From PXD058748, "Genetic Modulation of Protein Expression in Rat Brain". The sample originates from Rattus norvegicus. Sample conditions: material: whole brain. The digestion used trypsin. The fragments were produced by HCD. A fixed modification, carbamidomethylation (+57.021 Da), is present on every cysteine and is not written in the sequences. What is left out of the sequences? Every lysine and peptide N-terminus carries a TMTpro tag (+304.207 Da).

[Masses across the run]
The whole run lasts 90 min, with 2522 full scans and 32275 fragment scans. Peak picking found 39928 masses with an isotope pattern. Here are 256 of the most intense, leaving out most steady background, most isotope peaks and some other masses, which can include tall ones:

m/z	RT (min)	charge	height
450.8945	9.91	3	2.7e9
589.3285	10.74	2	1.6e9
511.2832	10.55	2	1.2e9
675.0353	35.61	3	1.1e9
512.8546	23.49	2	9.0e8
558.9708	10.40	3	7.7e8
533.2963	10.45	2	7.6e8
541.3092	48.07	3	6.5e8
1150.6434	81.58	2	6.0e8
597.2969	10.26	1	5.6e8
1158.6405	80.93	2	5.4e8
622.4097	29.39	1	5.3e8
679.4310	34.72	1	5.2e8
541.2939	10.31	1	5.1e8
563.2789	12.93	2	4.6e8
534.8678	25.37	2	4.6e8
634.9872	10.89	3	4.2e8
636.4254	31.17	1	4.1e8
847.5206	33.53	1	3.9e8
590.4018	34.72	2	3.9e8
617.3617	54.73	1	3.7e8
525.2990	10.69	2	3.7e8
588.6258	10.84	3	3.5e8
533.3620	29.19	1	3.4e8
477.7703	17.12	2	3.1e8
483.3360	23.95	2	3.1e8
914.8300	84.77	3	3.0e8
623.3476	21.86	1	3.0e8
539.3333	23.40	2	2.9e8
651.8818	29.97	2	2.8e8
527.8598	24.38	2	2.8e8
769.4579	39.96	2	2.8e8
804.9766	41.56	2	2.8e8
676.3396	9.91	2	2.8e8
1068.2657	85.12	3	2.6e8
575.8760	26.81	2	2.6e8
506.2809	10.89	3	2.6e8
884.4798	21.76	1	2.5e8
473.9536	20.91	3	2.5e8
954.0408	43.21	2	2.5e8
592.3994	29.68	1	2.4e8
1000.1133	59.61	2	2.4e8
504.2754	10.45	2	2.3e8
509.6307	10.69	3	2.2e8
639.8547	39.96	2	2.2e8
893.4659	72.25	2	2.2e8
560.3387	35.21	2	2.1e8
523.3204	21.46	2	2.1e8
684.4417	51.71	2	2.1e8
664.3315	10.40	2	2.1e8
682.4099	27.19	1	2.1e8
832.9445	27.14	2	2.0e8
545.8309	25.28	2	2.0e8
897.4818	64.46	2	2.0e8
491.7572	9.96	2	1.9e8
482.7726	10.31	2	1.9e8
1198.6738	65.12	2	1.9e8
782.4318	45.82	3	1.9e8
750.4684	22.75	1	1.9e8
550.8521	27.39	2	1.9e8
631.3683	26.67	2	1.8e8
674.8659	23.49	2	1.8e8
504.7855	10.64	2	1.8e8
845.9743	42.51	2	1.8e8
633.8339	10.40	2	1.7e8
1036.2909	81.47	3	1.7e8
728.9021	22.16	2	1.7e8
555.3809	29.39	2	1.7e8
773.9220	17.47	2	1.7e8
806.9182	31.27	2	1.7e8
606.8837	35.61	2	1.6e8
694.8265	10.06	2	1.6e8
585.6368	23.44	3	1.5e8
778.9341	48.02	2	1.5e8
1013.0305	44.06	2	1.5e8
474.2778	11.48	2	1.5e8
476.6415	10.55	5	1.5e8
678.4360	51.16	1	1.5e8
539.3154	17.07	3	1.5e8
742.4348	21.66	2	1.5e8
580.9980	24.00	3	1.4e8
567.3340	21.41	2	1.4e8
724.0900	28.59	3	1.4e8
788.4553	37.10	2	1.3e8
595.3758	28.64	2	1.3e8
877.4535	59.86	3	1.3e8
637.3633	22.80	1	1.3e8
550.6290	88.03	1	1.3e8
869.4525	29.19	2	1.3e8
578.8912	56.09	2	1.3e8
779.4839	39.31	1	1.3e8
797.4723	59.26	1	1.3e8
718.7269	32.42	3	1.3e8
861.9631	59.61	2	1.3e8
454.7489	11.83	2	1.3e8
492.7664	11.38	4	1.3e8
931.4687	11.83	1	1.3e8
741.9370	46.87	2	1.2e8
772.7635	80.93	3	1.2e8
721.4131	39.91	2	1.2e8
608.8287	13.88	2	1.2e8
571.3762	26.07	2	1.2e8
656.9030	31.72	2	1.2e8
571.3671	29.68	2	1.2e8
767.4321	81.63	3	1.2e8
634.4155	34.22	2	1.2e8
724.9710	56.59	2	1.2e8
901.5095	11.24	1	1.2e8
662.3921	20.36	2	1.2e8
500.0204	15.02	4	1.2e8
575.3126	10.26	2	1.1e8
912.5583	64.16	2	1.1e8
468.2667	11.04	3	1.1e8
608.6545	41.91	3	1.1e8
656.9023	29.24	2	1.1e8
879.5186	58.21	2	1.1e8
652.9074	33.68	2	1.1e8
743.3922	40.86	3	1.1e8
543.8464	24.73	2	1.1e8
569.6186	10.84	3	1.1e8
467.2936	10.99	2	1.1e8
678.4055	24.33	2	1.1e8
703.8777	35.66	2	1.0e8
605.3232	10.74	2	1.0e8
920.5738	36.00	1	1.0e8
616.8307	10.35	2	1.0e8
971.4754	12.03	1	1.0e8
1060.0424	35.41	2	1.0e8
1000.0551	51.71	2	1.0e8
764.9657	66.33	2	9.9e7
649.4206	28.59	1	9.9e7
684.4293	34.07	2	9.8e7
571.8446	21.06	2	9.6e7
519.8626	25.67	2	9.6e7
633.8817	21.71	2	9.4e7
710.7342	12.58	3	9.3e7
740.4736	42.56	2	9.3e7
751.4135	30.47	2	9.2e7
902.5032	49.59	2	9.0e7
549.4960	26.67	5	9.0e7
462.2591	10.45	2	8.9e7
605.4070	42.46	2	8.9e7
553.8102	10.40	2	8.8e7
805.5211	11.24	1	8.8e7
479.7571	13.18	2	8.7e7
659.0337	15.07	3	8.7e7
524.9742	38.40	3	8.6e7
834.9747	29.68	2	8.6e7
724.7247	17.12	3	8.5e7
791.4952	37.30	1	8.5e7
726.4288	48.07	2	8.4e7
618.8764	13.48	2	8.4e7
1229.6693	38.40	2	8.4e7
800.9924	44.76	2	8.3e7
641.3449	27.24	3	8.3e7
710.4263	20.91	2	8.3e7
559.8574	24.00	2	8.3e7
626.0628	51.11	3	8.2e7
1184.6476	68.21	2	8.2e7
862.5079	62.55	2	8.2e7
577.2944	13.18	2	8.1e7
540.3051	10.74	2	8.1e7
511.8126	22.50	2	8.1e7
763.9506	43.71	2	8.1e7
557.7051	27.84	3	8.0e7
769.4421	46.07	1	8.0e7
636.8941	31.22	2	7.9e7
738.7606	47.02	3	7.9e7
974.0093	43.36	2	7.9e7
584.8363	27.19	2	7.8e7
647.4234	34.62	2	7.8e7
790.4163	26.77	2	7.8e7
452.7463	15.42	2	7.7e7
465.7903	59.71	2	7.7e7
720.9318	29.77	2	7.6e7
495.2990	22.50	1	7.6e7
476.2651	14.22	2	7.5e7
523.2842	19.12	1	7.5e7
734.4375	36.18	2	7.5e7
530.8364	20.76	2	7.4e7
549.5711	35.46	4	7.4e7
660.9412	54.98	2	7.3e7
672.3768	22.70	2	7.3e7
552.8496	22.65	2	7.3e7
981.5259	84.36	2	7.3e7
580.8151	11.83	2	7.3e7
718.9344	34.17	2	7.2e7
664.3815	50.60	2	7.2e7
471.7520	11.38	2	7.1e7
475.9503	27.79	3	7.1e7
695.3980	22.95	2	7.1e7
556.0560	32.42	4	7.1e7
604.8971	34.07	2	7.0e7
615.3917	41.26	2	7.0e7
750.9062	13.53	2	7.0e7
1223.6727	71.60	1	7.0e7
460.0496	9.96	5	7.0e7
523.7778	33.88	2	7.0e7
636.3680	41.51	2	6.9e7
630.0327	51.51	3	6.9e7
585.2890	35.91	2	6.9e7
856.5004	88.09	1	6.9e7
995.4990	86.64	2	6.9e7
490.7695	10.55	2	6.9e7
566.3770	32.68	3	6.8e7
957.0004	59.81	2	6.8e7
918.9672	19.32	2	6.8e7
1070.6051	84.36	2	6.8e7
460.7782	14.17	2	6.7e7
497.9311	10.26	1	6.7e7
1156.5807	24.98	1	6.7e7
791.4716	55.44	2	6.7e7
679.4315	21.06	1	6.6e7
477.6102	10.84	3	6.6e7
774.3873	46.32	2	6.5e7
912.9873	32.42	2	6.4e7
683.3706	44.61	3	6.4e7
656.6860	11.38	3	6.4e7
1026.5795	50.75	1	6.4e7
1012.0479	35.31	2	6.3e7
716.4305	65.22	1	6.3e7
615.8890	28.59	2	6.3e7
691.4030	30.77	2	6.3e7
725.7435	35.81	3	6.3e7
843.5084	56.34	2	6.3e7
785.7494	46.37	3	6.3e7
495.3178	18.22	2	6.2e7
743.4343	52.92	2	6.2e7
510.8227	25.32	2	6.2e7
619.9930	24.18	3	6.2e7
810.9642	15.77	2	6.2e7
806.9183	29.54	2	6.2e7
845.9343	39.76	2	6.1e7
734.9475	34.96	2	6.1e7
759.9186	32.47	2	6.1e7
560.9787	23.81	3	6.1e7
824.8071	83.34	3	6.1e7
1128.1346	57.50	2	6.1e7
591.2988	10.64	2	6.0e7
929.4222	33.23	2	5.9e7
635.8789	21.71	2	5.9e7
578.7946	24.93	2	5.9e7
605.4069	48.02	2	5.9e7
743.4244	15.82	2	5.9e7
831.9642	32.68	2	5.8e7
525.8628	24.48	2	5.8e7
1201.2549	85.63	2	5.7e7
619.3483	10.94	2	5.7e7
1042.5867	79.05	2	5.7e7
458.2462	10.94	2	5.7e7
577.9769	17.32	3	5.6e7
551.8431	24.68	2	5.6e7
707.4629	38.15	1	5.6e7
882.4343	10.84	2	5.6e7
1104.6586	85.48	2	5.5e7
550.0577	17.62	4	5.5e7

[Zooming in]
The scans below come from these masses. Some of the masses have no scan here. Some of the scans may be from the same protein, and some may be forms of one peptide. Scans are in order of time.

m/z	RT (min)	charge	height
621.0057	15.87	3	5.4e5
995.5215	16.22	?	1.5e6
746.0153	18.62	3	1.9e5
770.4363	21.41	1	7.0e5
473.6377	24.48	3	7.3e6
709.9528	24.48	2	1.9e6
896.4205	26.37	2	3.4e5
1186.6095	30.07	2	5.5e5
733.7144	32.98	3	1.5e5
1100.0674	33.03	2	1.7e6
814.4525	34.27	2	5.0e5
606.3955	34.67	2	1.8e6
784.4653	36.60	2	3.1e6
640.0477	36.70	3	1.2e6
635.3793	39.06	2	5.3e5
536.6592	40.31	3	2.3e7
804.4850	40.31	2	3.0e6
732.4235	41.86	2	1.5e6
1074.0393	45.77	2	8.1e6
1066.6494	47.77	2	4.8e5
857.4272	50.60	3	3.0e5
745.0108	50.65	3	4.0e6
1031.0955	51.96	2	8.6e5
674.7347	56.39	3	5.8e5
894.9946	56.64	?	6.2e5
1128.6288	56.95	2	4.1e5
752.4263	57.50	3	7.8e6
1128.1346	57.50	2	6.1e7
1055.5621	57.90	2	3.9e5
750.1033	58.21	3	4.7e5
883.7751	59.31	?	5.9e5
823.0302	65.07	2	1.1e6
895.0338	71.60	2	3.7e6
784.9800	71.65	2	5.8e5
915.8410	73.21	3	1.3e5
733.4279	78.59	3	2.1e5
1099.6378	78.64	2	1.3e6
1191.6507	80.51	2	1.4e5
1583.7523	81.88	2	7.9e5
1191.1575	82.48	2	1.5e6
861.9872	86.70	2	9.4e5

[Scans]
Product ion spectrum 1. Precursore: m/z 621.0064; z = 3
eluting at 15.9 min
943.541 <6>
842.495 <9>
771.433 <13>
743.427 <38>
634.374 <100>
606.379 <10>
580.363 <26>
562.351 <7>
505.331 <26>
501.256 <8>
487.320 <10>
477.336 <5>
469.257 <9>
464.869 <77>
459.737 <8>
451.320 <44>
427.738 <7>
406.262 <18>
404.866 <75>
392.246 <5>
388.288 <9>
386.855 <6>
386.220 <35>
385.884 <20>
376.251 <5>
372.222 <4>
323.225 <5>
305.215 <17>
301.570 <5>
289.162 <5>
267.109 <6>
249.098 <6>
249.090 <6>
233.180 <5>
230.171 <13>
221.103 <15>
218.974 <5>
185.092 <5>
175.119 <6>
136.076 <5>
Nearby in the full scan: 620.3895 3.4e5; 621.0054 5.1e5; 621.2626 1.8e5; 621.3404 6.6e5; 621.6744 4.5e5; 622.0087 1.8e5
Best match: TVEHM[Oxidation]TVYEK 0.99
Ions assigned: Imm-Y at 136.076 | int. M[Oxidation]T at 249.090 | int. EH-H2O at 249.098 | int. EH at 267.109 | cleaved tag at 305.215 | b4++ at 386.220 | b1 at 406.262 | y1 at 451.320 | b5++ at 459.737 | a2 at 477.336 | b2-H2O at 487.320 | b6-H2O++ at 501.256 | b2 at 505.331 | y2-H2O at 562.351 | y2 at 580.363 | a3 at 606.379 | b3 at 634.374 | y3 at 743.427 | b4 at 771.433 | y4 at 842.495 | y5 at 943.541

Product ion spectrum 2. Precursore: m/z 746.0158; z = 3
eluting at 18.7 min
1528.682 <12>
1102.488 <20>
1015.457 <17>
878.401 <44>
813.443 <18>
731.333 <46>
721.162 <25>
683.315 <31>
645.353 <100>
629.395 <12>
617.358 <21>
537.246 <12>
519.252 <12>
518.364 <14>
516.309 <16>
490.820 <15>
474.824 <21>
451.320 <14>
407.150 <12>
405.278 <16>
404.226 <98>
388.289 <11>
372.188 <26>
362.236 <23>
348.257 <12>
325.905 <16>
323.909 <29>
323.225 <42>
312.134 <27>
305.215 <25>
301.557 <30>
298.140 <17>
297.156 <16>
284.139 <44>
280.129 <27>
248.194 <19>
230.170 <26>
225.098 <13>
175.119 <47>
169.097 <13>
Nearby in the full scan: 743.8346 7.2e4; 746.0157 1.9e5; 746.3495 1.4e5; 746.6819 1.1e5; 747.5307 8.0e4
Best match: GPGEPAEQSHFM[Oxidation]EDGTAR 0.90
Ions assigned: y1 at 175.119 | int. EPA-H2O at 280.129 | int. EPA at 298.140 | cleaved tag at 305.215 | b1 at 362.236 | y4 at 404.226 | b3 at 516.309 | y5 at 519.252 | a4 at 617.358 | b4 at 645.353 | y7-CH4SO at 731.333 | b6 at 813.443 | y8-CH4SO at 878.401 | y9-CH4SO at 1015.457 | y10-CH4SO at 1102.488

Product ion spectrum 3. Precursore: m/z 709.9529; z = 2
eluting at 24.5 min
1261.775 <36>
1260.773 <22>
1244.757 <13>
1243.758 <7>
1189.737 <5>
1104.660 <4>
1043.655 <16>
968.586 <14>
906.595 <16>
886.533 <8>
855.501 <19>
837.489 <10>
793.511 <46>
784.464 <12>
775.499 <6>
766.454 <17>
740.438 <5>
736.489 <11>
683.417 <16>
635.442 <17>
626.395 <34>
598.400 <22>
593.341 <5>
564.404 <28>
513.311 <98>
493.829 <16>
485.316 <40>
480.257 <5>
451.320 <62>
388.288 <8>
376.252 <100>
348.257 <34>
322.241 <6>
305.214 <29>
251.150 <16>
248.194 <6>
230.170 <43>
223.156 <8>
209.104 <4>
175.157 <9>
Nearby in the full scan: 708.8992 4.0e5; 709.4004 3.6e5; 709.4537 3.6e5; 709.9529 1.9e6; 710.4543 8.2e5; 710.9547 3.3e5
Best match: AHLGTALK 0.99
Ions assigned: int. HL-CO at 223.156 | int. HL at 251.150 | cleaved tag at 305.214 | a1 at 348.257 | b1 at 376.252 | y1 at 451.320 | a2 at 485.316 | b2 at 513.311 | y2 at 564.404 | a3 at 598.400 | b3 at 626.395 | y3 at 635.442 | b4 at 683.417 | y4 at 736.489 | b5-H2O at 766.454 | y5-H2O at 775.499 | b5 at 784.464 | y5 at 793.511 | b6-H2O at 837.489 | b6 at 855.501 | y6 at 906.595 | b7 at 968.586 | y7 at 1043.655

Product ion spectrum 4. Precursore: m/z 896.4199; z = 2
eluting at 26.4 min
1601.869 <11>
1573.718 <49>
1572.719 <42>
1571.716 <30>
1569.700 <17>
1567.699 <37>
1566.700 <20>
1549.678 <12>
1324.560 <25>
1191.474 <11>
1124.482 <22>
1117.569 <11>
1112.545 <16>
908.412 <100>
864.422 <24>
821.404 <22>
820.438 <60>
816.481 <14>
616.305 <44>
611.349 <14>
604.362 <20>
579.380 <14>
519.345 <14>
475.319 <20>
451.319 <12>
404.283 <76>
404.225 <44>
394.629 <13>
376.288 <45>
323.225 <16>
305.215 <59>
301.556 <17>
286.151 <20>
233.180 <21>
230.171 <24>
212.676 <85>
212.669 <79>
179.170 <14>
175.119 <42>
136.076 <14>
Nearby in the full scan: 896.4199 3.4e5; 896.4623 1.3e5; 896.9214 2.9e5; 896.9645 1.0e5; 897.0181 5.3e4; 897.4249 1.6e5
Best match: VAETDYEM[Oxidation]ETQR 0.99
Ions assigned: Imm-Y at 136.076 | y1 at 175.119 | y2-NH3 at 286.151 | cleaved tag at 305.215 | a1 at 376.288 | y3 at 404.225 | b1 at 404.283 | b2 at 475.319 | b3 at 604.362 | y5-CH4SO at 616.305 | b5 at 820.438 | precursor-CH4SO++ at 864.422 | y7-CH4SO at 908.412 | b7 at 1112.545 | y9-CH4SO at 1124.482 | y11-CH4SO at 1324.560

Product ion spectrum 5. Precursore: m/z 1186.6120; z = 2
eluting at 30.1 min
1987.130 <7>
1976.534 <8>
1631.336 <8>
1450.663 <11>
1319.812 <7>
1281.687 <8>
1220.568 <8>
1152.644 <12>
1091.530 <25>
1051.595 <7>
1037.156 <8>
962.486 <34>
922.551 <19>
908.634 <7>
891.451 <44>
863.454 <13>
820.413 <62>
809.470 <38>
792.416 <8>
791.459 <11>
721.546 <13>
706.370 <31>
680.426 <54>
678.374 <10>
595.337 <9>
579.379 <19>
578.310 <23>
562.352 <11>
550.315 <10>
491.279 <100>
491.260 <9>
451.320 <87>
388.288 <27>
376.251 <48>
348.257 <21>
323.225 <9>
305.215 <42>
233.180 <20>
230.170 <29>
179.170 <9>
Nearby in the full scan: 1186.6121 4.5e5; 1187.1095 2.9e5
Best match: ADSQNAAEETELETQK 0.99
Ions assigned: cleaved tag at 305.215 | a1 at 348.257 | b1 at 376.251 | y1 at 451.320 | b2 at 491.279 | a3 at 550.315 | y2-NH3 at 562.352 | b3 at 578.310 | y2 at 579.379 | a4 at 678.374 | y3 at 680.426 | b4 at 706.370 | y4-H2O at 791.459 | a5 at 792.416 | y4 at 809.470 | b5 at 820.413 | a6 at 863.454 | b6 at 891.451 | y5 at 922.551 | b7 at 962.486 | y6 at 1051.595 | b8 at 1091.530 | y7 at 1152.644 | b9 at 1220.568 | y8 at 1281.687 | b11 at 1450.663

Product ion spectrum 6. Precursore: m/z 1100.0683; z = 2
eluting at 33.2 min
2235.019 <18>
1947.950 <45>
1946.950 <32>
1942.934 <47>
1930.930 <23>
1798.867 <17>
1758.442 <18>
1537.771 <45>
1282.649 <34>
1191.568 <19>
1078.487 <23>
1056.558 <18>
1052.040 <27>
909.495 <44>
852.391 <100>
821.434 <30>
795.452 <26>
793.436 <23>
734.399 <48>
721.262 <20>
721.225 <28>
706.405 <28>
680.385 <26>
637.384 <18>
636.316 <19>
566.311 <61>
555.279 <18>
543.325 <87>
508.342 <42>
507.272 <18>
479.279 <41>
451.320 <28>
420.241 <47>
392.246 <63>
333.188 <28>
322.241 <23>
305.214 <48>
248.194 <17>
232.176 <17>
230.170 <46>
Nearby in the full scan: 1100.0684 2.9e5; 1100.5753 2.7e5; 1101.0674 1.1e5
Best match: DSETDPELVNTGEGK 0.99
Ions assigned: cleaved tag at 305.214 | a1 at 392.246 | b1 at 420.241 | y1 at 451.320 | a2 at 479.279 | b2 at 507.272 | y2 at 508.342 | b3 at 636.316 | y3 at 637.384 | y5 at 795.452 | b5 at 852.391 | y6 at 909.495 | b7 at 1078.487 | b8 at 1191.568

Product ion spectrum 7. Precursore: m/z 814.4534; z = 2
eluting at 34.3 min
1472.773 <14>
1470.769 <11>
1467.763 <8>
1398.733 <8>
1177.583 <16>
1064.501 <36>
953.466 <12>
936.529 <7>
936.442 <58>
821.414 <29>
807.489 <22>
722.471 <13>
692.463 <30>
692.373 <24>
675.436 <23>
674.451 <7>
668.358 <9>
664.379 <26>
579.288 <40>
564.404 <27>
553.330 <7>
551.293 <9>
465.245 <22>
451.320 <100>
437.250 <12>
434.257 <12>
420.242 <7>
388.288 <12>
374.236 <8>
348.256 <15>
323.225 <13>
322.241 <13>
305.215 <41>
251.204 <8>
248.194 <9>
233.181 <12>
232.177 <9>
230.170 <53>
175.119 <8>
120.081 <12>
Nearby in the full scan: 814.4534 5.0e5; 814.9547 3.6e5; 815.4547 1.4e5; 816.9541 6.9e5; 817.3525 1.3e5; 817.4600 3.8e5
Best match: CNLEDQIK 0.99
Ions assigned: cleaved tag at 305.215 | a1 at 437.250 | y1 at 451.320 | b1 at 465.245 | a2 at 551.293 | y2 at 564.404 | b2 at 579.288 | a3 at 664.379 | y3-H2O at 674.451 | y3-NH3 at 675.436 | b3 at 692.373 | y3 at 692.463 | y4 at 807.489 | b4 at 821.414 | b5 at 936.442 | y5 at 936.529 | b6 at 1064.501 | b7 at 1177.583

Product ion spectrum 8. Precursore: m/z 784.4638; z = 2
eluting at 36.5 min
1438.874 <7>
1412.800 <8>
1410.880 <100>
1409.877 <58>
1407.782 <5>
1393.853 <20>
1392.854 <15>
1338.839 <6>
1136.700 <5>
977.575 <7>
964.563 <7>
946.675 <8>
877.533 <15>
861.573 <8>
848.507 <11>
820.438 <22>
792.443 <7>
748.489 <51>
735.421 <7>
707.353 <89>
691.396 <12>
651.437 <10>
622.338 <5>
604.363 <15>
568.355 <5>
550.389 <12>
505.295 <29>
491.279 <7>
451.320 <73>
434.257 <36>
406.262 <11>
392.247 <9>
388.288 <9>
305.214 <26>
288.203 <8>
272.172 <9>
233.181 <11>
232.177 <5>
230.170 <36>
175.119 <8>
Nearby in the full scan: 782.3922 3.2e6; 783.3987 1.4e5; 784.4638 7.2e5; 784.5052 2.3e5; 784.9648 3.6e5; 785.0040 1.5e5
Best match: EAVSPESLK 0.80 / EAVSEPSLK 0.20
Ions assigned, taking the likeliest candidate: cleaved tag at 305.214 | a1 at 406.262 | b1 at 434.257 | y1 at 451.320 | b2 at 505.295 | b3 at 604.363 | y3 at 651.437 | b4 at 691.396 | y5 at 877.533 | y6 at 964.563

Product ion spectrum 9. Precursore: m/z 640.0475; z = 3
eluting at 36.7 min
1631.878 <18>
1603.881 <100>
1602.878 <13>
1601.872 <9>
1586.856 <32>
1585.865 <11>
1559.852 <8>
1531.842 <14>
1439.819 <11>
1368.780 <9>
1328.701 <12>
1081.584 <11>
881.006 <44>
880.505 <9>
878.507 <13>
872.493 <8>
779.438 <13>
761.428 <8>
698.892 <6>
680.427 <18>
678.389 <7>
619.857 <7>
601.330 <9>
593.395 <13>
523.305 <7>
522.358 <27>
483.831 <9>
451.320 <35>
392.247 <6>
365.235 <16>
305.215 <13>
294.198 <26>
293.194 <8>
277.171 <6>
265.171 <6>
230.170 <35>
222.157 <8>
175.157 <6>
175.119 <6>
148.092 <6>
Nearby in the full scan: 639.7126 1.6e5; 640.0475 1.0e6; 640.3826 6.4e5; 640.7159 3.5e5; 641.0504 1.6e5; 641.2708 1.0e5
Best match: SRFTVLTESAAK 0.90
Ions assigned: cleaved tag at 305.215 | b1 at 392.247 | y1 at 451.320 | y2 at 522.358 | y3 at 593.395 | b8++ at 619.857 | b3-NH3 at 678.389 | y4 at 680.427 | b10++ at 698.892 | b4-NH3 at 779.438 | b5-NH3 at 878.507

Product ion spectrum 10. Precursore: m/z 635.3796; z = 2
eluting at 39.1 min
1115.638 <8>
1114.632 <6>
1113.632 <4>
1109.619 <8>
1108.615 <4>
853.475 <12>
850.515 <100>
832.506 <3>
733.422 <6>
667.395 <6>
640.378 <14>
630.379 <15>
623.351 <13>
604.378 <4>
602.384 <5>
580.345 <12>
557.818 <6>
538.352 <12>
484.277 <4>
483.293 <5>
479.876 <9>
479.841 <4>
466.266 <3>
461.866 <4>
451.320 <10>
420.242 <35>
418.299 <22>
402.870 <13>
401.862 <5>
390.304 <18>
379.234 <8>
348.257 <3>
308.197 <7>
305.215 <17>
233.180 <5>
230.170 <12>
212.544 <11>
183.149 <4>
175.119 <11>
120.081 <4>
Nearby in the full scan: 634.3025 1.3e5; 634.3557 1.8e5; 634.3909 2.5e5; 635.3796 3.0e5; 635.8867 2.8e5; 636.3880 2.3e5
Best match: DPLPPIASR 0.90
Ions assigned: y1 at 175.119 | cleaved tag at 305.215 | int. PLP at 308.197 | int. PPIA at 379.234 | b1 at 420.242 | int. PPIAS at 466.266 | a3 at 602.384 | y6-NH3 at 623.351 | b3 at 630.379 | y6 at 640.378 | y8-H2O at 832.506 | y8 at 850.515

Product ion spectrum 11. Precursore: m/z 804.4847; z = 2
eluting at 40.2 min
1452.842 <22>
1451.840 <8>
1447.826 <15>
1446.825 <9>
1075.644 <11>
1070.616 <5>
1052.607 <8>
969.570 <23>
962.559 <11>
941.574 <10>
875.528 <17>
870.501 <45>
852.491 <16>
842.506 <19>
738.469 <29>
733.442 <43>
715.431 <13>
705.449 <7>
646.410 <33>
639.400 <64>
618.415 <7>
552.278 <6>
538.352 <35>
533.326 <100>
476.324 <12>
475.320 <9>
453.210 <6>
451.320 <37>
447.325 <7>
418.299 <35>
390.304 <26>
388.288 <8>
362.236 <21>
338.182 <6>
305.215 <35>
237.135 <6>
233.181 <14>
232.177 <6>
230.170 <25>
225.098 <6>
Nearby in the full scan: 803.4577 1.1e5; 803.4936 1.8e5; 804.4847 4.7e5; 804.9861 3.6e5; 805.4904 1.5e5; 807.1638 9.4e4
Best match: IDLSHVTSK 0.99
Ions assigned: int. SH at 225.098 | int. HV at 237.135 | cleaved tag at 305.215 | int. LSH at 338.182 | a1 at 390.304 | b1 at 418.299 | y1 at 451.320 | int. DLSH at 453.210 | b2 at 533.326 | y2 at 538.352 | a3 at 618.415 | y3 at 639.400 | b3 at 646.410 | a4 at 705.449 | b4-H2O at 715.431 | b4 at 733.442 | y4 at 738.469 | a5 at 842.506 | b5-H2O at 852.491 | b5 at 870.501 | y5 at 875.528 | a6 at 941.574 | y6 at 962.559 | b6 at 969.570 | b7-H2O at 1052.607 | b7 at 1070.616 | y7 at 1075.644

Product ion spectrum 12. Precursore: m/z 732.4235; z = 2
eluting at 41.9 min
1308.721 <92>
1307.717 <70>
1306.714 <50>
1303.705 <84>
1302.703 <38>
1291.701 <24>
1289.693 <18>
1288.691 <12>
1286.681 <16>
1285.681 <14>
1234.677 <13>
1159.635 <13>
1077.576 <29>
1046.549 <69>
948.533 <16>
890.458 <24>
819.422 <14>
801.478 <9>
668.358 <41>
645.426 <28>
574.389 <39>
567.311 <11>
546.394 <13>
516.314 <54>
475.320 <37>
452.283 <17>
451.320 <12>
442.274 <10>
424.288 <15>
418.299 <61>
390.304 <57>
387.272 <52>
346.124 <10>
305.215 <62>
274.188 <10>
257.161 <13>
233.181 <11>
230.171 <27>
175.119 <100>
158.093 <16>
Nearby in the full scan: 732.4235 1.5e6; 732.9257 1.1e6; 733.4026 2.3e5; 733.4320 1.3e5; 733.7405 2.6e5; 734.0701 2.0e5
Best match: IGVASSEELVR 0.99
Ions assigned: y1-NH3 at 158.093 | y1 at 175.119 | y2-NH3 at 257.161 | y2 at 274.188 | cleaved tag at 305.215 | int. SEE at 346.124 | y3 at 387.272 | a1 at 390.304 | b1 at 418.299 | b2 at 475.320 | y4 at 516.314 | a3 at 546.394 | b3 at 574.389 | b4 at 645.426 | b6-H2O at 801.478 | y7 at 819.422 | y8 at 890.458 | b7 at 948.533 | y10 at 1046.549 | b8 at 1077.576

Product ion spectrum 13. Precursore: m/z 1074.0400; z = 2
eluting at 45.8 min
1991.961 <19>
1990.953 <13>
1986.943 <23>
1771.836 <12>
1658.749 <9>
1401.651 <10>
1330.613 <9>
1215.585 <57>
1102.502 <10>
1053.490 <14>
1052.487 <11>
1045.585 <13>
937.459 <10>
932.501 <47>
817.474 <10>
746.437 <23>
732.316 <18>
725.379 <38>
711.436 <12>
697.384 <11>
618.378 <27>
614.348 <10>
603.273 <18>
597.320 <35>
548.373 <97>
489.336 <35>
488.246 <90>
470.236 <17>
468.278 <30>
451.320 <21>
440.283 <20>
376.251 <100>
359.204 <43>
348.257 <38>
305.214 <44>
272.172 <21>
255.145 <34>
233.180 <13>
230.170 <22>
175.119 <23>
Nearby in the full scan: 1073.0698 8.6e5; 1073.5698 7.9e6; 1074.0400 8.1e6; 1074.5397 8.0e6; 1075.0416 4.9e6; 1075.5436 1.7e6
Best match: AIEQADLLQEEDESPR 0.99
Ions assigned: y1 at 175.119 | y2-NH3 at 255.145 | y2 at 272.172 | cleaved tag at 305.214 | a1 at 348.257 | y3 at 359.204 | b1 at 376.251 | y4-H2O at 470.236 | y4 at 488.246 | b2 at 489.336 | y5 at 603.273 | b3 at 618.378 | y6 at 732.316 | b4 at 746.437 | b5 at 817.474 | b6 at 932.501 | b7 at 1045.585 | y9 at 1102.502 | y10 at 1215.585 | y11 at 1330.613 | y12 at 1401.651 | y14 at 1658.749 | y15 at 1771.836

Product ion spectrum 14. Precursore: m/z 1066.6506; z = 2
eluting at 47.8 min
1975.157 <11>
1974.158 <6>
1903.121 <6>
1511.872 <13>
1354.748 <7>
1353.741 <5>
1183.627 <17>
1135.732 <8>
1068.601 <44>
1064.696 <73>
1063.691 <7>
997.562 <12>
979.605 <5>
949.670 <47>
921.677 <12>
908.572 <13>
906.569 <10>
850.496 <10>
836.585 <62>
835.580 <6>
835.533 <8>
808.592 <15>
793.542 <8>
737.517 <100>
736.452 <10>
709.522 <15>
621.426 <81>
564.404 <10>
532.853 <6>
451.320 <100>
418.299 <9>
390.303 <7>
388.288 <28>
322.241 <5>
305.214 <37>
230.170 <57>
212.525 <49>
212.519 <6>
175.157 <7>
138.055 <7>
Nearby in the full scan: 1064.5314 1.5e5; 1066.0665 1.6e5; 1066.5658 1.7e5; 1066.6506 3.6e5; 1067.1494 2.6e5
Best match: KVINAFDDGLK 0.99
Ions assigned: cleaved tag at 305.214 | y1 at 451.320 | y2 at 564.404 | y3 at 621.426 | a1 at 709.522 | y4 at 736.452 | b1 at 737.517 | a2 at 808.592 | b2 at 836.585 | a3 at 921.677 | b3 at 949.670 | y8 at 1183.627 | b8 at 1511.872

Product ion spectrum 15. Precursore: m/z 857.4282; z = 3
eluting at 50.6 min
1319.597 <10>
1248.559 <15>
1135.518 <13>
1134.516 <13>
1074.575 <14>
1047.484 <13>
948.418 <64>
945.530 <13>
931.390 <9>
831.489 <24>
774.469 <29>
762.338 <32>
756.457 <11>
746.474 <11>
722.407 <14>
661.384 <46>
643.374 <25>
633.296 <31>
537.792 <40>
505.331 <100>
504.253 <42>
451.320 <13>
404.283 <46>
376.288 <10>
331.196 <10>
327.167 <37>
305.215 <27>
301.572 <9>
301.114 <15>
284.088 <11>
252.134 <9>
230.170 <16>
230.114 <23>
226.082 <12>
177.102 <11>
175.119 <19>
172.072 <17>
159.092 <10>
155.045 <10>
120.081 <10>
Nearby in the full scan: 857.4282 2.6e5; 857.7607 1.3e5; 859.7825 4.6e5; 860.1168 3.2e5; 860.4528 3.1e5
Best match: VM[Oxidation]SSIGNELANSVWEEGSQGR 0.90
Ions assigned: Imm-W at 159.092 | y1 at 175.119 | int. GNE at 301.114 | cleaved tag at 305.215 | a1 at 376.288 | b1 at 404.283 | y5 at 504.253 | y6 at 633.296 | b4-CH4SO at 661.384 | y7 at 762.338 | b5-CH4SO at 774.469 | b6-CH4SO at 831.489 | y8-NH3 at 931.390 | b7-CH4SO at 945.530 | y8 at 948.418 | y9 at 1047.484 | b8-CH4SO at 1074.575 | y10 at 1134.516 | y10 M+1 at 1135.518 | y11 at 1248.559 | y12 at 1319.597

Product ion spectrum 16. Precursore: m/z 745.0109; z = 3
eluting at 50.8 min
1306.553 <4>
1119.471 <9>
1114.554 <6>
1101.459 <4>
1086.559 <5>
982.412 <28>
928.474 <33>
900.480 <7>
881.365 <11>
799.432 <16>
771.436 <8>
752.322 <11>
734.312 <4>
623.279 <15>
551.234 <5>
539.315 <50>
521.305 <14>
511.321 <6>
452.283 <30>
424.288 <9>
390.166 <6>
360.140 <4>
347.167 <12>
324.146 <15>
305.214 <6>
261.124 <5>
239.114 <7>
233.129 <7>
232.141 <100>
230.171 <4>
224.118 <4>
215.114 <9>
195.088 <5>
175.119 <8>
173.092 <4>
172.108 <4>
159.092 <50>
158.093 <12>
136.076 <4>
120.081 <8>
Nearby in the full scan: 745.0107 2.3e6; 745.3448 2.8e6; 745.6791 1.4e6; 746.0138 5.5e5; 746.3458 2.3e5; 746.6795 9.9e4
Best match: FSPYEWHTEEFEDGR 0.99
Ions assigned: Imm-F at 120.081 | Imm-Y at 136.076 | y1-NH3 at 158.093 | Imm-W at 159.092 | y1 at 175.119 | y2-NH3 at 215.114 | y2 at 232.141 | int. PY-CO at 233.129 | int. HT at 239.114 | int. PY at 261.124 | cleaved tag at 305.214 | int. WH at 324.146 | y3 at 347.167 | int. TEE at 360.140 | int. PYE at 390.166 | a1 at 424.288 | b1 at 452.283 | a2 at 511.321 | b2-H2O at 521.305 | b2 at 539.315 | y9-H2O++ at 551.234 | y5 at 623.279 | y6-H2O at 734.312 | y6 at 752.322 | a4 at 771.436 | b4 at 799.432 | y7 at 881.365 | a5 at 900.480 | b5 at 928.474 | y8 at 982.412 | a6 at 1086.559 | y9-H2O at 1101.459 | b6 at 1114.554 | y9 at 1119.471

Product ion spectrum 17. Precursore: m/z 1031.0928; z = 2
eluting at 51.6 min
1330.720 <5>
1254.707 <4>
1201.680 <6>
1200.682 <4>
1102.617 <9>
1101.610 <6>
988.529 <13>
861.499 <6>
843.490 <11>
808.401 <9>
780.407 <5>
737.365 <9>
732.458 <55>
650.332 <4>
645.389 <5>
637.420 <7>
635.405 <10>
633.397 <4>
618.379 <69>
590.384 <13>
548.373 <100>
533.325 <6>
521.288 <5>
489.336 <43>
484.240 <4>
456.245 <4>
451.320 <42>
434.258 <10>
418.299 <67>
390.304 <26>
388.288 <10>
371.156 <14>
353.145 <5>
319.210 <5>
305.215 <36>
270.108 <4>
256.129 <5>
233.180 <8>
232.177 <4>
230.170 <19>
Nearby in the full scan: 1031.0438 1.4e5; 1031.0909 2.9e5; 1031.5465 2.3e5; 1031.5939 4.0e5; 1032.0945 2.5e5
Best match: LAEPGTDLVEPSPK 0.99
Ions assigned: int. PGT at 256.129 | cleaved tag at 305.215 | int. PGTD at 371.156 | a1 at 390.304 | b1 at 418.299 | y1 at 451.320 | int. PGTDL at 484.240 | b2 at 489.336 | y2 at 548.373 | a3 at 590.384 | b3 at 618.379 | y3 at 635.405 | y4 at 732.458 | y5-H2O at 843.490 | y5 at 861.499 | b7 at 988.529 | b8 at 1101.610 | b9 at 1200.682 | b9 M+1 at 1201.680
Another precursor seems to contribute: ESESAPGDFSLSVK/2 at m/z 1031.05, with b2 at 521.288 | y3 at 637.420 | b3 at 650.332 | b4 at 737.365 | b5 at 808.401

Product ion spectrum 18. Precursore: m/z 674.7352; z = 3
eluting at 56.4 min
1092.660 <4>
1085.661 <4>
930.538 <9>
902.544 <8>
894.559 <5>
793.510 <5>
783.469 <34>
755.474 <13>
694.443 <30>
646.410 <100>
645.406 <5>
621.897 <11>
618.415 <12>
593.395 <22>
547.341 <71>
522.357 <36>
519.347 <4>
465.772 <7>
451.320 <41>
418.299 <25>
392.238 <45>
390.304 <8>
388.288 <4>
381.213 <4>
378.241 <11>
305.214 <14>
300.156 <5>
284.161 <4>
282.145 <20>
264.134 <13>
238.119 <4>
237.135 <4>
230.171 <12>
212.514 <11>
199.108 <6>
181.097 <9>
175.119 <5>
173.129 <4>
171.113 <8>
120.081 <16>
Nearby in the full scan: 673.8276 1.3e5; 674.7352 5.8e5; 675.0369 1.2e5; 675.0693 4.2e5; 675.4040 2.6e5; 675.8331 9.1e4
Best match: IEVHFPTTVTAAK 0.99
Ions assigned: Imm-F at 120.081 | int. PT-CO at 171.113 | int. PT-H2O at 181.097 | int. PT at 199.108 | int. VH at 237.135 | int. PTT-H2O at 282.145 | int. PTT at 300.156 | cleaved tag at 305.214 | a1 at 390.304 | b4++ at 392.238 | b1 at 418.299 | y1 at 451.320 | b5++ at 465.772 | a2 at 519.347 | y2 at 522.357 | b2 at 547.341 | y3 at 593.395 | a3 at 618.415 | b3 at 646.410 | y4 at 694.443 | a4 at 755.474 | b4 at 783.469 | y5 at 793.510 | y6 at 894.559 | a5 at 902.544 | b5 at 930.538 | y8 at 1092.660

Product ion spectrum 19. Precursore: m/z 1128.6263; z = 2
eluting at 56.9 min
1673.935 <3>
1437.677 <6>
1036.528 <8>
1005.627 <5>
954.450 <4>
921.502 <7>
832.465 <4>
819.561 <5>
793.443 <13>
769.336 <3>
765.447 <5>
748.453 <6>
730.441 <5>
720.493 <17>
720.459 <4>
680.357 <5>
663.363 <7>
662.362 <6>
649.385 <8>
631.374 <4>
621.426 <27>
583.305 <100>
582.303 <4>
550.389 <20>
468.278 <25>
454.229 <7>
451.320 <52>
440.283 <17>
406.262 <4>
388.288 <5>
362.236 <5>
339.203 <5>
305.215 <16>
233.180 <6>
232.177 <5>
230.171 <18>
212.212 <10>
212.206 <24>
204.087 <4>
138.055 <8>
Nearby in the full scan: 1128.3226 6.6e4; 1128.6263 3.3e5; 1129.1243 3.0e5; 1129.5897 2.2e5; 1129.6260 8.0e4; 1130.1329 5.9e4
Best match: YDPLQDNTGEVVAVK 0.99
Ions assigned: cleaved tag at 305.215 | int. PLQ at 339.203 | a1 at 440.283 | y1 at 451.320 | int. DPLQ at 454.229 | b1 at 468.278 | y2 at 550.389 | b2 at 583.305 | y3 at 621.426 | b3 at 680.357 | y4 at 720.493 | a4 at 765.447 | b4 at 793.443 | y5 at 819.561 | b5 at 921.502 | y7 at 1005.627 | b6 at 1036.528 | b10 at 1437.677 | y13 at 1673.935

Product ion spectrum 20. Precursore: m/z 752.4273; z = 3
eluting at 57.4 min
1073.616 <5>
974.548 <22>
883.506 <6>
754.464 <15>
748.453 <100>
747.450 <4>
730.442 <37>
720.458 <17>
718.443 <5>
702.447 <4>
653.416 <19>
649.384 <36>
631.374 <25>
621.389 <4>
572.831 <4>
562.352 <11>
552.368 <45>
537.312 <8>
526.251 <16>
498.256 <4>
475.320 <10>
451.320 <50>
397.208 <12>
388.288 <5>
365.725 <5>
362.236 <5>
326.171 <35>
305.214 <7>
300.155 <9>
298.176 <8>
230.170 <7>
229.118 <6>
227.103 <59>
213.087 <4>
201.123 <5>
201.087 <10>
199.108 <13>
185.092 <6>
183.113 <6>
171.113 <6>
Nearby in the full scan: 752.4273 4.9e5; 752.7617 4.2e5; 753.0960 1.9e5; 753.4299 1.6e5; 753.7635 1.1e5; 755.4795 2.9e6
Best match: GLSSVPEVAEVETTTK 0.99
Ions assigned: int. VA at 171.113 | int. LS-H2O at 183.113 | int. PE-CO at 199.108 | int. AE at 201.087 | int. LS at 201.123 | int. PE at 227.103 | int. EV at 229.118 | int. EVA at 300.155 | cleaved tag at 305.214 | int. VPE at 326.171 | b1 at 362.236 | int. PEVA at 397.208 | y1 at 451.320 | b2 at 475.320 | int. PEVAE at 526.251 | y2 at 552.368 | b3 at 562.352 | a4 at 621.389 | b4-H2O at 631.374 | b4 at 649.384 | y3 at 653.416 | a5 at 720.458 | b5-H2O at 730.442 | b5 at 748.453 | y4 at 754.464 | y5 at 883.506 | b7 at 974.548 | b8 at 1073.616

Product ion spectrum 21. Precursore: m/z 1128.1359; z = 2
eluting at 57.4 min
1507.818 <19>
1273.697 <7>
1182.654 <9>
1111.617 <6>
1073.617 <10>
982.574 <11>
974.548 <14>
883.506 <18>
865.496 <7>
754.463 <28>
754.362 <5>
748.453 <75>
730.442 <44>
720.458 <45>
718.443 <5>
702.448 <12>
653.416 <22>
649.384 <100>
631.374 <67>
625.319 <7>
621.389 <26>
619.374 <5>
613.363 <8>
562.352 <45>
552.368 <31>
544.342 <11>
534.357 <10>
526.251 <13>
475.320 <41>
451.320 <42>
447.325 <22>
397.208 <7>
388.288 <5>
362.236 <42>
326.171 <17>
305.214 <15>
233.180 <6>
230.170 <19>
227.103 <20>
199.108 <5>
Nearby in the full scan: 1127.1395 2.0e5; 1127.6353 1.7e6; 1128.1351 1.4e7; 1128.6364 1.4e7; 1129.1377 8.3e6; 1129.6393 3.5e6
The same neutral mass as scan 20, at another charge and at about the same time. Shared peaks include that scan's b5, b7, b8, y1, y2, y3, y4 and y5.
Best match: GLSSVPEVAEVETTTK 0.99
Ions assigned: int. PE-CO at 199.108 | int. PE at 227.103 | cleaved tag at 305.214 | int. VPE at 326.171 | b1 at 362.236 | int. PEVA at 397.208 | a2 at 447.325 | y1 at 451.320 | b2 at 475.320 | int. PEVAE at 526.251 | a3 at 534.357 | b3-H2O at 544.342 | y2 at 552.368 | b3 at 562.352 | a4 at 621.389 | int. PEVAEV at 625.319 | b4-H2O at 631.374 | b4 at 649.384 | y3 at 653.416 | a5 at 720.458 | b5-H2O at 730.442 | b5 at 748.453 | y4 at 754.463 | y5-H2O at 865.496 | y5 at 883.506 | b7 at 974.548 | y6 at 982.574 | b8 at 1073.617 | y7 at 1111.617 | y8 at 1182.654 | b10 at 1273.697 | y11 at 1507.818

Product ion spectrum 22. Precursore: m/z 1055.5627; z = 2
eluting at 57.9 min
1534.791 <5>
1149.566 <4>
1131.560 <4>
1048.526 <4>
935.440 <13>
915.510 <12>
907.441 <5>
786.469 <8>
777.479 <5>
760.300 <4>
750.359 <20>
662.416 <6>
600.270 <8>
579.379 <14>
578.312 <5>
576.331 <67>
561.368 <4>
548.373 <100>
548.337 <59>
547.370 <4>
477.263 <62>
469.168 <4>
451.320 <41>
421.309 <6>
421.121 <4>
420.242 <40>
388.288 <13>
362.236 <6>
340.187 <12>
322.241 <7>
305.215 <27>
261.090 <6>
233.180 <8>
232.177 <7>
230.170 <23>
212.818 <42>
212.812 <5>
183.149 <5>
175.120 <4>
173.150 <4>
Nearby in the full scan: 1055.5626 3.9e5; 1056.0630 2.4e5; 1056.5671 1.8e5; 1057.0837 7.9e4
Best match: DGVPLEMECINPK 0.99
Ions assigned: int. EM at 261.090 | cleaved tag at 305.215 | int. PLE at 340.187 | b1 at 420.242 | int. MEC at 421.121 | y1 at 451.320 | b2 at 477.263 | a3 at 548.337 | y2 at 548.373 | b3 at 576.331 | int. PLEME at 600.270 | y3 at 662.416 | int. PLEMEC at 760.300 | b5 at 786.469 | b6 at 915.510 | y10 at 1534.791

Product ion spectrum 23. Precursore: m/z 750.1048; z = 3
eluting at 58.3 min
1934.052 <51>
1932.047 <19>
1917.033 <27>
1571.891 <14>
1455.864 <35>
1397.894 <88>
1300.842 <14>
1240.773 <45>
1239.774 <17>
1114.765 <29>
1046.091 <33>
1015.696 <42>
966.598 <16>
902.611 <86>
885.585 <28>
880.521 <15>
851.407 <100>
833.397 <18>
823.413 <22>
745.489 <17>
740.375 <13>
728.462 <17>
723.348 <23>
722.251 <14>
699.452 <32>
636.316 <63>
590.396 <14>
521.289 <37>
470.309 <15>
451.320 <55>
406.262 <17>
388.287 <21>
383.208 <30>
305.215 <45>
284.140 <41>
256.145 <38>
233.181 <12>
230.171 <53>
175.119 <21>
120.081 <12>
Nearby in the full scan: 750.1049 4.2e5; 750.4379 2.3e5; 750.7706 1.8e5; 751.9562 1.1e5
Best match: TDDSQPWVLPVVRK 0.99
Ions assigned: int. PW-CO at 256.145 | int. PW at 284.140 | cleaved tag at 305.215 | int. PWV at 383.208 | b1 at 406.262 | y1 at 451.320 | b2 at 521.289 | y2-NH3 at 590.396 | b3 at 636.316 | y9++ at 699.452 | b4 at 723.348 | a5 at 823.413 | b5-H2O at 833.397 | b5 at 851.407 | y5-NH3 at 885.585 | y5 at 902.611 | y6 at 1015.696 | y7 at 1114.765 | y8 at 1300.842 | y9 at 1397.894

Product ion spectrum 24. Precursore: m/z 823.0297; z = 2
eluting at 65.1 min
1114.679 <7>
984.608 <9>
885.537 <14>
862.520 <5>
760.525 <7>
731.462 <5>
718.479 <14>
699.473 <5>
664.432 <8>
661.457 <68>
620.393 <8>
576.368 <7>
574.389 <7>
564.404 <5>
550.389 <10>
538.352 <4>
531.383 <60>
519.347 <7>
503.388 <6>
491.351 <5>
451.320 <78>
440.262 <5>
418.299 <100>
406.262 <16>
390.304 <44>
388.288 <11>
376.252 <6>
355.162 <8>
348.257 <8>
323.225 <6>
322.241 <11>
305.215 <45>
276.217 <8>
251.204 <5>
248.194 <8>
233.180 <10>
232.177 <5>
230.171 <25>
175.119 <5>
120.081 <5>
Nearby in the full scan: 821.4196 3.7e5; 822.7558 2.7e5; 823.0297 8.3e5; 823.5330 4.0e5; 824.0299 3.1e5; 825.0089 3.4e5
Best match: ILPAGEVPLK 0.99
Ions assigned: cleaved tag at 305.215 | int. PAGE at 355.162 | a1 at 390.304 | b1 at 418.299 | y1 at 451.320 | a2 at 503.388 | b2 at 531.383 | y2 at 564.404 | y3 at 661.457 | b4 at 699.473 | y4 at 760.525 | b6 at 885.537 | b7 at 984.608 | y8 at 1114.679

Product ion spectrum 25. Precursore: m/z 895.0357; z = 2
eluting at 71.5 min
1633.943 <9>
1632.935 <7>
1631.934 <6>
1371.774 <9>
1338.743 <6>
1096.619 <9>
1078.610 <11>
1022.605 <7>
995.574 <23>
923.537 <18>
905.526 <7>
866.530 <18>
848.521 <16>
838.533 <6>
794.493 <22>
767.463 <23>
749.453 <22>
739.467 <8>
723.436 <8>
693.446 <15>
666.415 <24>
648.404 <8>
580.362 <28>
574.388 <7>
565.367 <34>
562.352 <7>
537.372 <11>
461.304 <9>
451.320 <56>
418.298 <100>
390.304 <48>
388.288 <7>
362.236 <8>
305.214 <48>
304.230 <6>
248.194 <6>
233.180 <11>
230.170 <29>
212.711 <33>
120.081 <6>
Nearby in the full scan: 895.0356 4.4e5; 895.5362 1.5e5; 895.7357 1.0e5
Best match: LFTTVETLEK 0.99
Ions assigned: Imm-F at 120.081 | cleaved tag at 305.214 | a1 at 390.304 | b1 at 418.298 | y1 at 451.320 | a2 at 537.372 | y2-H2O at 562.352 | b2 at 565.367 | y2 at 580.362 | b3-H2O at 648.404 | b3 at 666.415 | y3 at 693.446 | a4 at 739.467 | b4-H2O at 749.453 | b4 at 767.463 | y4 at 794.493 | a5 at 838.533 | b5-H2O at 848.521 | b5 at 866.530 | y5-H2O at 905.526 | y5 at 923.537 | b6 at 995.574 | y6 at 1022.605 | b7-H2O at 1078.610 | b7 at 1096.619 | b9 at 1338.743 | y9 at 1371.774

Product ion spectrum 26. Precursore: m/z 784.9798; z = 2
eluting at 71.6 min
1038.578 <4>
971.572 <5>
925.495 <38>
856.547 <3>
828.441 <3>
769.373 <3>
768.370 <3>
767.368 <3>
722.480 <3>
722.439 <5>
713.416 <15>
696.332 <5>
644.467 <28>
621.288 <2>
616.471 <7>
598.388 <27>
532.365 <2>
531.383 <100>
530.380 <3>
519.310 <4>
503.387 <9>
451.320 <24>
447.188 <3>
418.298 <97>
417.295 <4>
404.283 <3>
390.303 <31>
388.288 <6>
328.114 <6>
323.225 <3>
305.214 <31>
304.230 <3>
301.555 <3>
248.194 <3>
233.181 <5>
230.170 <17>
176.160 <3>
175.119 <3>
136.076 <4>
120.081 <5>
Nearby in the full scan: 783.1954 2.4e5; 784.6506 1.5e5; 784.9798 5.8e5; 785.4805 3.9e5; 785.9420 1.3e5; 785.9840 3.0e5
Best match: LLIPDDFK 0.50 / LLLPDDFK 0.50
Ions assigned, taking the likeliest candidate: Imm-F at 120.081 | cleaved tag at 305.214 | int. PDD at 328.114 | a1 at 390.303 | b1 at 418.298 | y1 at 451.320 | a2 at 503.387 | b2 at 531.383 | y2 at 598.388 | a3 at 616.471 | b3 at 644.467 | y3 at 713.416 | y4 at 828.441 | b5 at 856.547 | y5 at 925.495 | b6 at 971.572 | y6 at 1038.578

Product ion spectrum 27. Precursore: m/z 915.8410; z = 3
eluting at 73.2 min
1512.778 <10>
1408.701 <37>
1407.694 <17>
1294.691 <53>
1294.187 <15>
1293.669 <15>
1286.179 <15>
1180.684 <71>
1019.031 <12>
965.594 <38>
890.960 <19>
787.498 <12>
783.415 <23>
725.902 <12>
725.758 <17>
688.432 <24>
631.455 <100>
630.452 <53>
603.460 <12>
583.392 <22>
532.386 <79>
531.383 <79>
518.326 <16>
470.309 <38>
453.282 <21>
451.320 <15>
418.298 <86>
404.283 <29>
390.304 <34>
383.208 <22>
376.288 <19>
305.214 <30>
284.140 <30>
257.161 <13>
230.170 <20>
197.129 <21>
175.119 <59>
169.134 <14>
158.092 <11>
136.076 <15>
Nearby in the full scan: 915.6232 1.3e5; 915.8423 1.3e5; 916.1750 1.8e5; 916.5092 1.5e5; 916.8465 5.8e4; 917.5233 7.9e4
Best match: VNLGVGAYRTDDSQPWVLPVVR 0.90
Ions assigned: Imm-Y at 136.076 | y1-NH3 at 158.092 | y1 at 175.119 | y2-NH3 at 257.161 | cleaved tag at 305.214 | a1 at 376.288 | int. PWV at 383.208 | b1 at 404.283 | y4-NH3 at 453.282 | y4 at 470.309 | b2 at 518.326 | y5 at 583.392 | b4 at 688.432 | b11++ at 725.902 | b12++ at 783.415 | b5 at 787.498 | b14++ at 890.960 | y8 at 965.594 | y10 at 1180.684

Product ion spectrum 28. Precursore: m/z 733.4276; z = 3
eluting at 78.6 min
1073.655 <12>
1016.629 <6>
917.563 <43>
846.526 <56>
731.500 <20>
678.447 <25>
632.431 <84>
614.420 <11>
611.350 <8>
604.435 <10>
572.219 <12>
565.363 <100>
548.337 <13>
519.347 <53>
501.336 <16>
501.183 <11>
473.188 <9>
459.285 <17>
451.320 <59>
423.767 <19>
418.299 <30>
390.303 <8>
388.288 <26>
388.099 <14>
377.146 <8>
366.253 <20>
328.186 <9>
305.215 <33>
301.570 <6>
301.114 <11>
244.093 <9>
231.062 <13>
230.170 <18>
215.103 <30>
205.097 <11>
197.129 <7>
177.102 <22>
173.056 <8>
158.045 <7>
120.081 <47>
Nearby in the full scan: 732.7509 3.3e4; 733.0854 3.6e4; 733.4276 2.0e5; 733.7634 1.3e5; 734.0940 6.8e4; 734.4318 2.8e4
Best match: LTIVDAVGFGDQINK 0.99
Ions assigned: Imm-F at 120.081 | int. GD at 173.056 | int. GF-CO at 177.102 | int. GF at 205.097 | int. VD at 215.103 | int. DQ at 244.093 | int. GDQ at 301.114 | cleaved tag at 305.215 | int. IVD at 328.186 | int. GFGD at 377.146 | a1 at 390.303 | b1 at 418.299 | y1 at 451.320 | b2-H2O at 501.336 | b2 at 519.347 | y2-NH3 at 548.337 | y2 at 565.363 | a3 at 604.435 | b3-H2O at 614.420 | b3 at 632.431 | y3 at 678.447 | b4 at 731.500 | b5 at 846.526 | b6 at 917.563 | b7 at 1016.629 | b8 at 1073.655

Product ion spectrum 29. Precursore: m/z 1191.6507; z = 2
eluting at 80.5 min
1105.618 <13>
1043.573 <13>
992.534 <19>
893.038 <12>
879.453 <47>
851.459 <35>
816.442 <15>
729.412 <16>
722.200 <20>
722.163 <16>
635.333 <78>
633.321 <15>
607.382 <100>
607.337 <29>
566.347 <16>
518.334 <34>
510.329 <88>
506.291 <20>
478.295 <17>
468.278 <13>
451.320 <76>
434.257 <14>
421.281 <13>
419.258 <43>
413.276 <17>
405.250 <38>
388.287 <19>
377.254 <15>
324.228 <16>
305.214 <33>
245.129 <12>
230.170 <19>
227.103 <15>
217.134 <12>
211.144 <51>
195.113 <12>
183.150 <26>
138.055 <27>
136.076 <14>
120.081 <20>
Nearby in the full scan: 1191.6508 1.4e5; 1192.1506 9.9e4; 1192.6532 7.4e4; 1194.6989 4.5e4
Best match: NSEPFIIFSGGLSYDK 0.99
Ions assigned: Imm-F at 120.081 | Imm-Y at 136.076 | cleaved tag at 305.214 | b1 at 419.258 | y1 at 451.320 | a2 at 478.295 | b2 at 506.291 | y2 at 566.347 | a3 at 607.337 | b3 at 635.333 | y3 at 729.412 | y4 at 816.442 | a5 at 851.459 | b5 at 879.453 | b6 at 992.534 | y7 at 1043.573 | b7 at 1105.618

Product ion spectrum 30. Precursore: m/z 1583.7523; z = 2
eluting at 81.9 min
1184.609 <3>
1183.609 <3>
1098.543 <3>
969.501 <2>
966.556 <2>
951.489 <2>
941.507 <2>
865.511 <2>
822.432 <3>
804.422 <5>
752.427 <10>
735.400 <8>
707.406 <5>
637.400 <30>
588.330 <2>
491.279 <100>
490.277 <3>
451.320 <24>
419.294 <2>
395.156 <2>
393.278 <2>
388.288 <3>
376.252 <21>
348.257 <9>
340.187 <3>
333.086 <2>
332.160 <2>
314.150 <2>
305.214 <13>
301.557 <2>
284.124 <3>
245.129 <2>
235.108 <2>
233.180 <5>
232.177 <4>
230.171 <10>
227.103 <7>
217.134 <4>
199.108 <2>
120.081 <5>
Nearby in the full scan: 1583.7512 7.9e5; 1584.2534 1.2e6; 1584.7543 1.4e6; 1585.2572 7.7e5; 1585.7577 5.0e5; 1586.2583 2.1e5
Best match: ADPFSFEGPEIVDCDGCTIDWK 0.99
Ions assigned: Imm-F at 120.081 | int. PE-CO at 199.108 | int. PF-CO at 217.134 | int. PE at 227.103 | int. FS at 235.108 | int. PF at 245.129 | int. EGP at 284.124 | cleaved tag at 305.214 | int. PFS-H2O at 314.150 | int. PFS at 332.160 | int. CDG at 333.086 | int. PEI at 340.187 | a1 at 348.257 | b1 at 376.252 | y1 at 451.320 | b2 at 491.279 | b3 at 588.330 | y2 at 637.400 | a4 at 707.406 | b4 at 735.400 | y3 at 752.427 | b5-H2O at 804.422 | b5 at 822.432 | y4 at 865.511 | a6 at 941.507 | b6-H2O at 951.489 | y5 at 966.556 | b6 at 969.501 | b7 at 1098.543 | y7 at 1183.609 | y7 M+1 at 1184.609

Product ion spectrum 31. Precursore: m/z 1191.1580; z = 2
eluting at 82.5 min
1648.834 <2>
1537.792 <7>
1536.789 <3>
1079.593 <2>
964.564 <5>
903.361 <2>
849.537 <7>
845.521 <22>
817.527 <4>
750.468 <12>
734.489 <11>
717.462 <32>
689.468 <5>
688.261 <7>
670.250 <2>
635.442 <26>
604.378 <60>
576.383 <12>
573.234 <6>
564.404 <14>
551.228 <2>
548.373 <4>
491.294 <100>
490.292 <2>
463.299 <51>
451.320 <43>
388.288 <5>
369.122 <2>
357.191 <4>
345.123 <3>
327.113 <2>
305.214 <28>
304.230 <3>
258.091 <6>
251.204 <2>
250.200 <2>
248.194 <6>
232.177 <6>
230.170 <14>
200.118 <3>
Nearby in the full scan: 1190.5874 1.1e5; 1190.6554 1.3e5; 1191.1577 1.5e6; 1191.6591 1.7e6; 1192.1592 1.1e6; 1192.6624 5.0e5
Best match: WILQPCSLDDVDALK 0.99
Ions assigned: int. PC at 258.091 | cleaved tag at 305.214 | int. PCS-H2O at 327.113 | int. PCS at 345.123 | y1 at 451.320 | a1 at 463.299 | b1 at 491.294 | y2 at 564.404 | int. PCSLD at 573.234 | a2 at 576.383 | b2 at 604.378 | y3 at 635.442 | int. PCSLDD at 688.261 | a3 at 689.468 | b3 at 717.462 | y4 at 750.468 | a4 at 817.527 | b4 at 845.521 | y5 at 849.537 | y6 at 964.564 | y7 at 1079.593 | y11 at 1536.789

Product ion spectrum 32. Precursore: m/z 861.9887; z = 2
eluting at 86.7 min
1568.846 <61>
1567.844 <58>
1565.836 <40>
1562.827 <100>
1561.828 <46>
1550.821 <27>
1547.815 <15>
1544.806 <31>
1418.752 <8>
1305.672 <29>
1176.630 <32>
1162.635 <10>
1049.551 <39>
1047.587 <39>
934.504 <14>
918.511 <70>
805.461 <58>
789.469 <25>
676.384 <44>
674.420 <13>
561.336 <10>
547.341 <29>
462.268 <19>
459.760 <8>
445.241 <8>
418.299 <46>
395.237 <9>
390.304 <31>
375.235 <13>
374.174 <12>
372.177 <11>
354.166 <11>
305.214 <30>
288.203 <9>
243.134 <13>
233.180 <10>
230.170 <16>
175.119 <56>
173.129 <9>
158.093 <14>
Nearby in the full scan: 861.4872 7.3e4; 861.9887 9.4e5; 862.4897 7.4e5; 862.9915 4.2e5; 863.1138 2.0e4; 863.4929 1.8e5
Best match: LEELEMLVSSLR 0.99
Ions assigned: y1-NH3 at 158.093 | y1 at 175.119 | int. EL at 243.134 | y2 at 288.203 | cleaved tag at 305.214 | int. EEL-H2O at 354.166 | int. EEL at 372.177 | int. LEM at 374.174 | y3 at 375.235 | a1 at 390.304 | b1 at 418.299 | y4-NH3 at 445.241 | y4 at 462.268 | b2 at 547.341 | y5 at 561.336 | y6 at 674.420 | b3 at 676.384 | b4 at 789.469 | y7 at 805.461 | b5 at 918.511 | y8 at 934.504 | y9 at 1047.587 | b6 at 1049.551 | b7 at 1162.635 | y10 at 1176.630 | y11 at 1305.672

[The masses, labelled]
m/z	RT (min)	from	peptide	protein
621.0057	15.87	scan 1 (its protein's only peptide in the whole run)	TVEHM[Oxidation]TVYEK	Enpp6 (rests on one peptide)
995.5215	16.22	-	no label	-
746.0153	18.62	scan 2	GPGEPAEQSHFM[Oxidation]EDGTAR	Caskin1
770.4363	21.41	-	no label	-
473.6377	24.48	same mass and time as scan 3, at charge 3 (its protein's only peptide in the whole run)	AHLGTALK	Rps23 (rests on one peptide)
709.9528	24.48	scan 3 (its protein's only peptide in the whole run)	AHLGTALK	Rps23 (rests on one peptide)
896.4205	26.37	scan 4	VAETDYEM[Oxidation]ETQR	Nf1
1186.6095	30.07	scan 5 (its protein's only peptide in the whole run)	ADSQNAAEETELETQK	Wdr44 (rests on one peptide)
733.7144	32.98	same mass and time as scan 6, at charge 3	DSETDPELVNTGEGK	Mia3
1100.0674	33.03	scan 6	DSETDPELVNTGEGK	Mia3
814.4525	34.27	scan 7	CNLEDQIK	Mia3
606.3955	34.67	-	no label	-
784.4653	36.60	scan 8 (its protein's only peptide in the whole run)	EAVSPESLK (uncertain)	Syt4, if the peptide is right (rests on one peptide)
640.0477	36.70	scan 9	SRFTVLTESAAK	Nefl
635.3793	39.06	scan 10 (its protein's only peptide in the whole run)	DPLPPIASR	Mrpl37 (rests on one peptide)
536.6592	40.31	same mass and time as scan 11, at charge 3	IDLSHVTSK	Map2
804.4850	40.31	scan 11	IDLSHVTSK	Map2
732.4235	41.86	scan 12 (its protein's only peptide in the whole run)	IGVASSEELVR	Snap29 (rests on one peptide)
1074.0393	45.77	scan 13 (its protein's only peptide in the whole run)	AIEQADLLQEEDESPR	AP complex subunit sigma (A6J051) (rests on one peptide)
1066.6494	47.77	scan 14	KVINAFDDGLK	Hemoglobin subunit beta-2 (P11517) (or a close relative)
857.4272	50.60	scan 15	VM[Oxidation]SSIGNELANSVWEEGSQGR	Agap1
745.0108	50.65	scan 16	FSPYEWHTEEFEDGR	Gria2
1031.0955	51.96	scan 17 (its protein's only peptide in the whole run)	LAEPGTDLVEPSPK	Pdzd8 (rests on one peptide)
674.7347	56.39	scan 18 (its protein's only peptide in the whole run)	IEVHFPTTVTAAK	Cntn5 (rests on one peptide)
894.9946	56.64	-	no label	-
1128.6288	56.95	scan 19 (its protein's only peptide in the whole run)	YDPLQDNTGEVVAVK	Jak2 (rests on one peptide)
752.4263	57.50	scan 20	GLSSVPEVAEVETTTK	Map2
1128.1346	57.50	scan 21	GLSSVPEVAEVETTTK	Map2
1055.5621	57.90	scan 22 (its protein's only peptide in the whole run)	DGVPLEMECINPK	Cpne2 (rests on one peptide)
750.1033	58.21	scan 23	TDDSQPWVLPVVRK	Got1
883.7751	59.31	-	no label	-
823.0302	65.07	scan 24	ILPAGEVPLK	Vwa8
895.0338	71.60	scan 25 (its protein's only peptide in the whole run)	LFTTVETLEK	Usp11 (rests on one peptide)
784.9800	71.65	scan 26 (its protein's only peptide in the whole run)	LLIPDDFK (I or L uncertain)	Kctd1 (rests on one peptide)
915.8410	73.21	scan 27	VNLGVGAYRTDDSQPWVLPVVR	Got1
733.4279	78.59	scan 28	LTIVDAVGFGDQINK	Septin8
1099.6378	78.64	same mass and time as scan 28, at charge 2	LTIVDAVGFGDQINK	Septin8
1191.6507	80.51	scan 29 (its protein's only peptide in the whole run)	NSEPFIIFSGGLSYDK	Stxbp5l (rests on one peptide)
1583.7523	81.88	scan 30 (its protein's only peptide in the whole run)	ADPFSFEGPEIVDCDGCTIDWK	Nap1l4 (rests on one peptide)
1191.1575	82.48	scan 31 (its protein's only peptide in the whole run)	WILQPCSLDDVDALK	Arl15 (rests on one peptide)
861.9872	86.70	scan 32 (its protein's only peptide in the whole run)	LEELEMLVSSLR	Tnc (rests on one peptide)

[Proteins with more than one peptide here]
- Scans 6 and 7: 2 peptides of MIA SH3 domain ER export factor 3 (Mia3, A0ABK0LMS4). These scans cover residues 446-460 and 1552-1559 of its 1968 residues.
- Scans 11, 20 and 21: 2 peptides of Microtubule-associated protein 2 (Map2, P15146). These scans cover residues 1021-1036 and 1733-1741 of its 1861 residues.
- Scans 23 and 27: 2 peptides of Aspartate aminotransferase, cytoplasmic (Got1, P13221). These scans cover residues 34-56 of its 413 residues.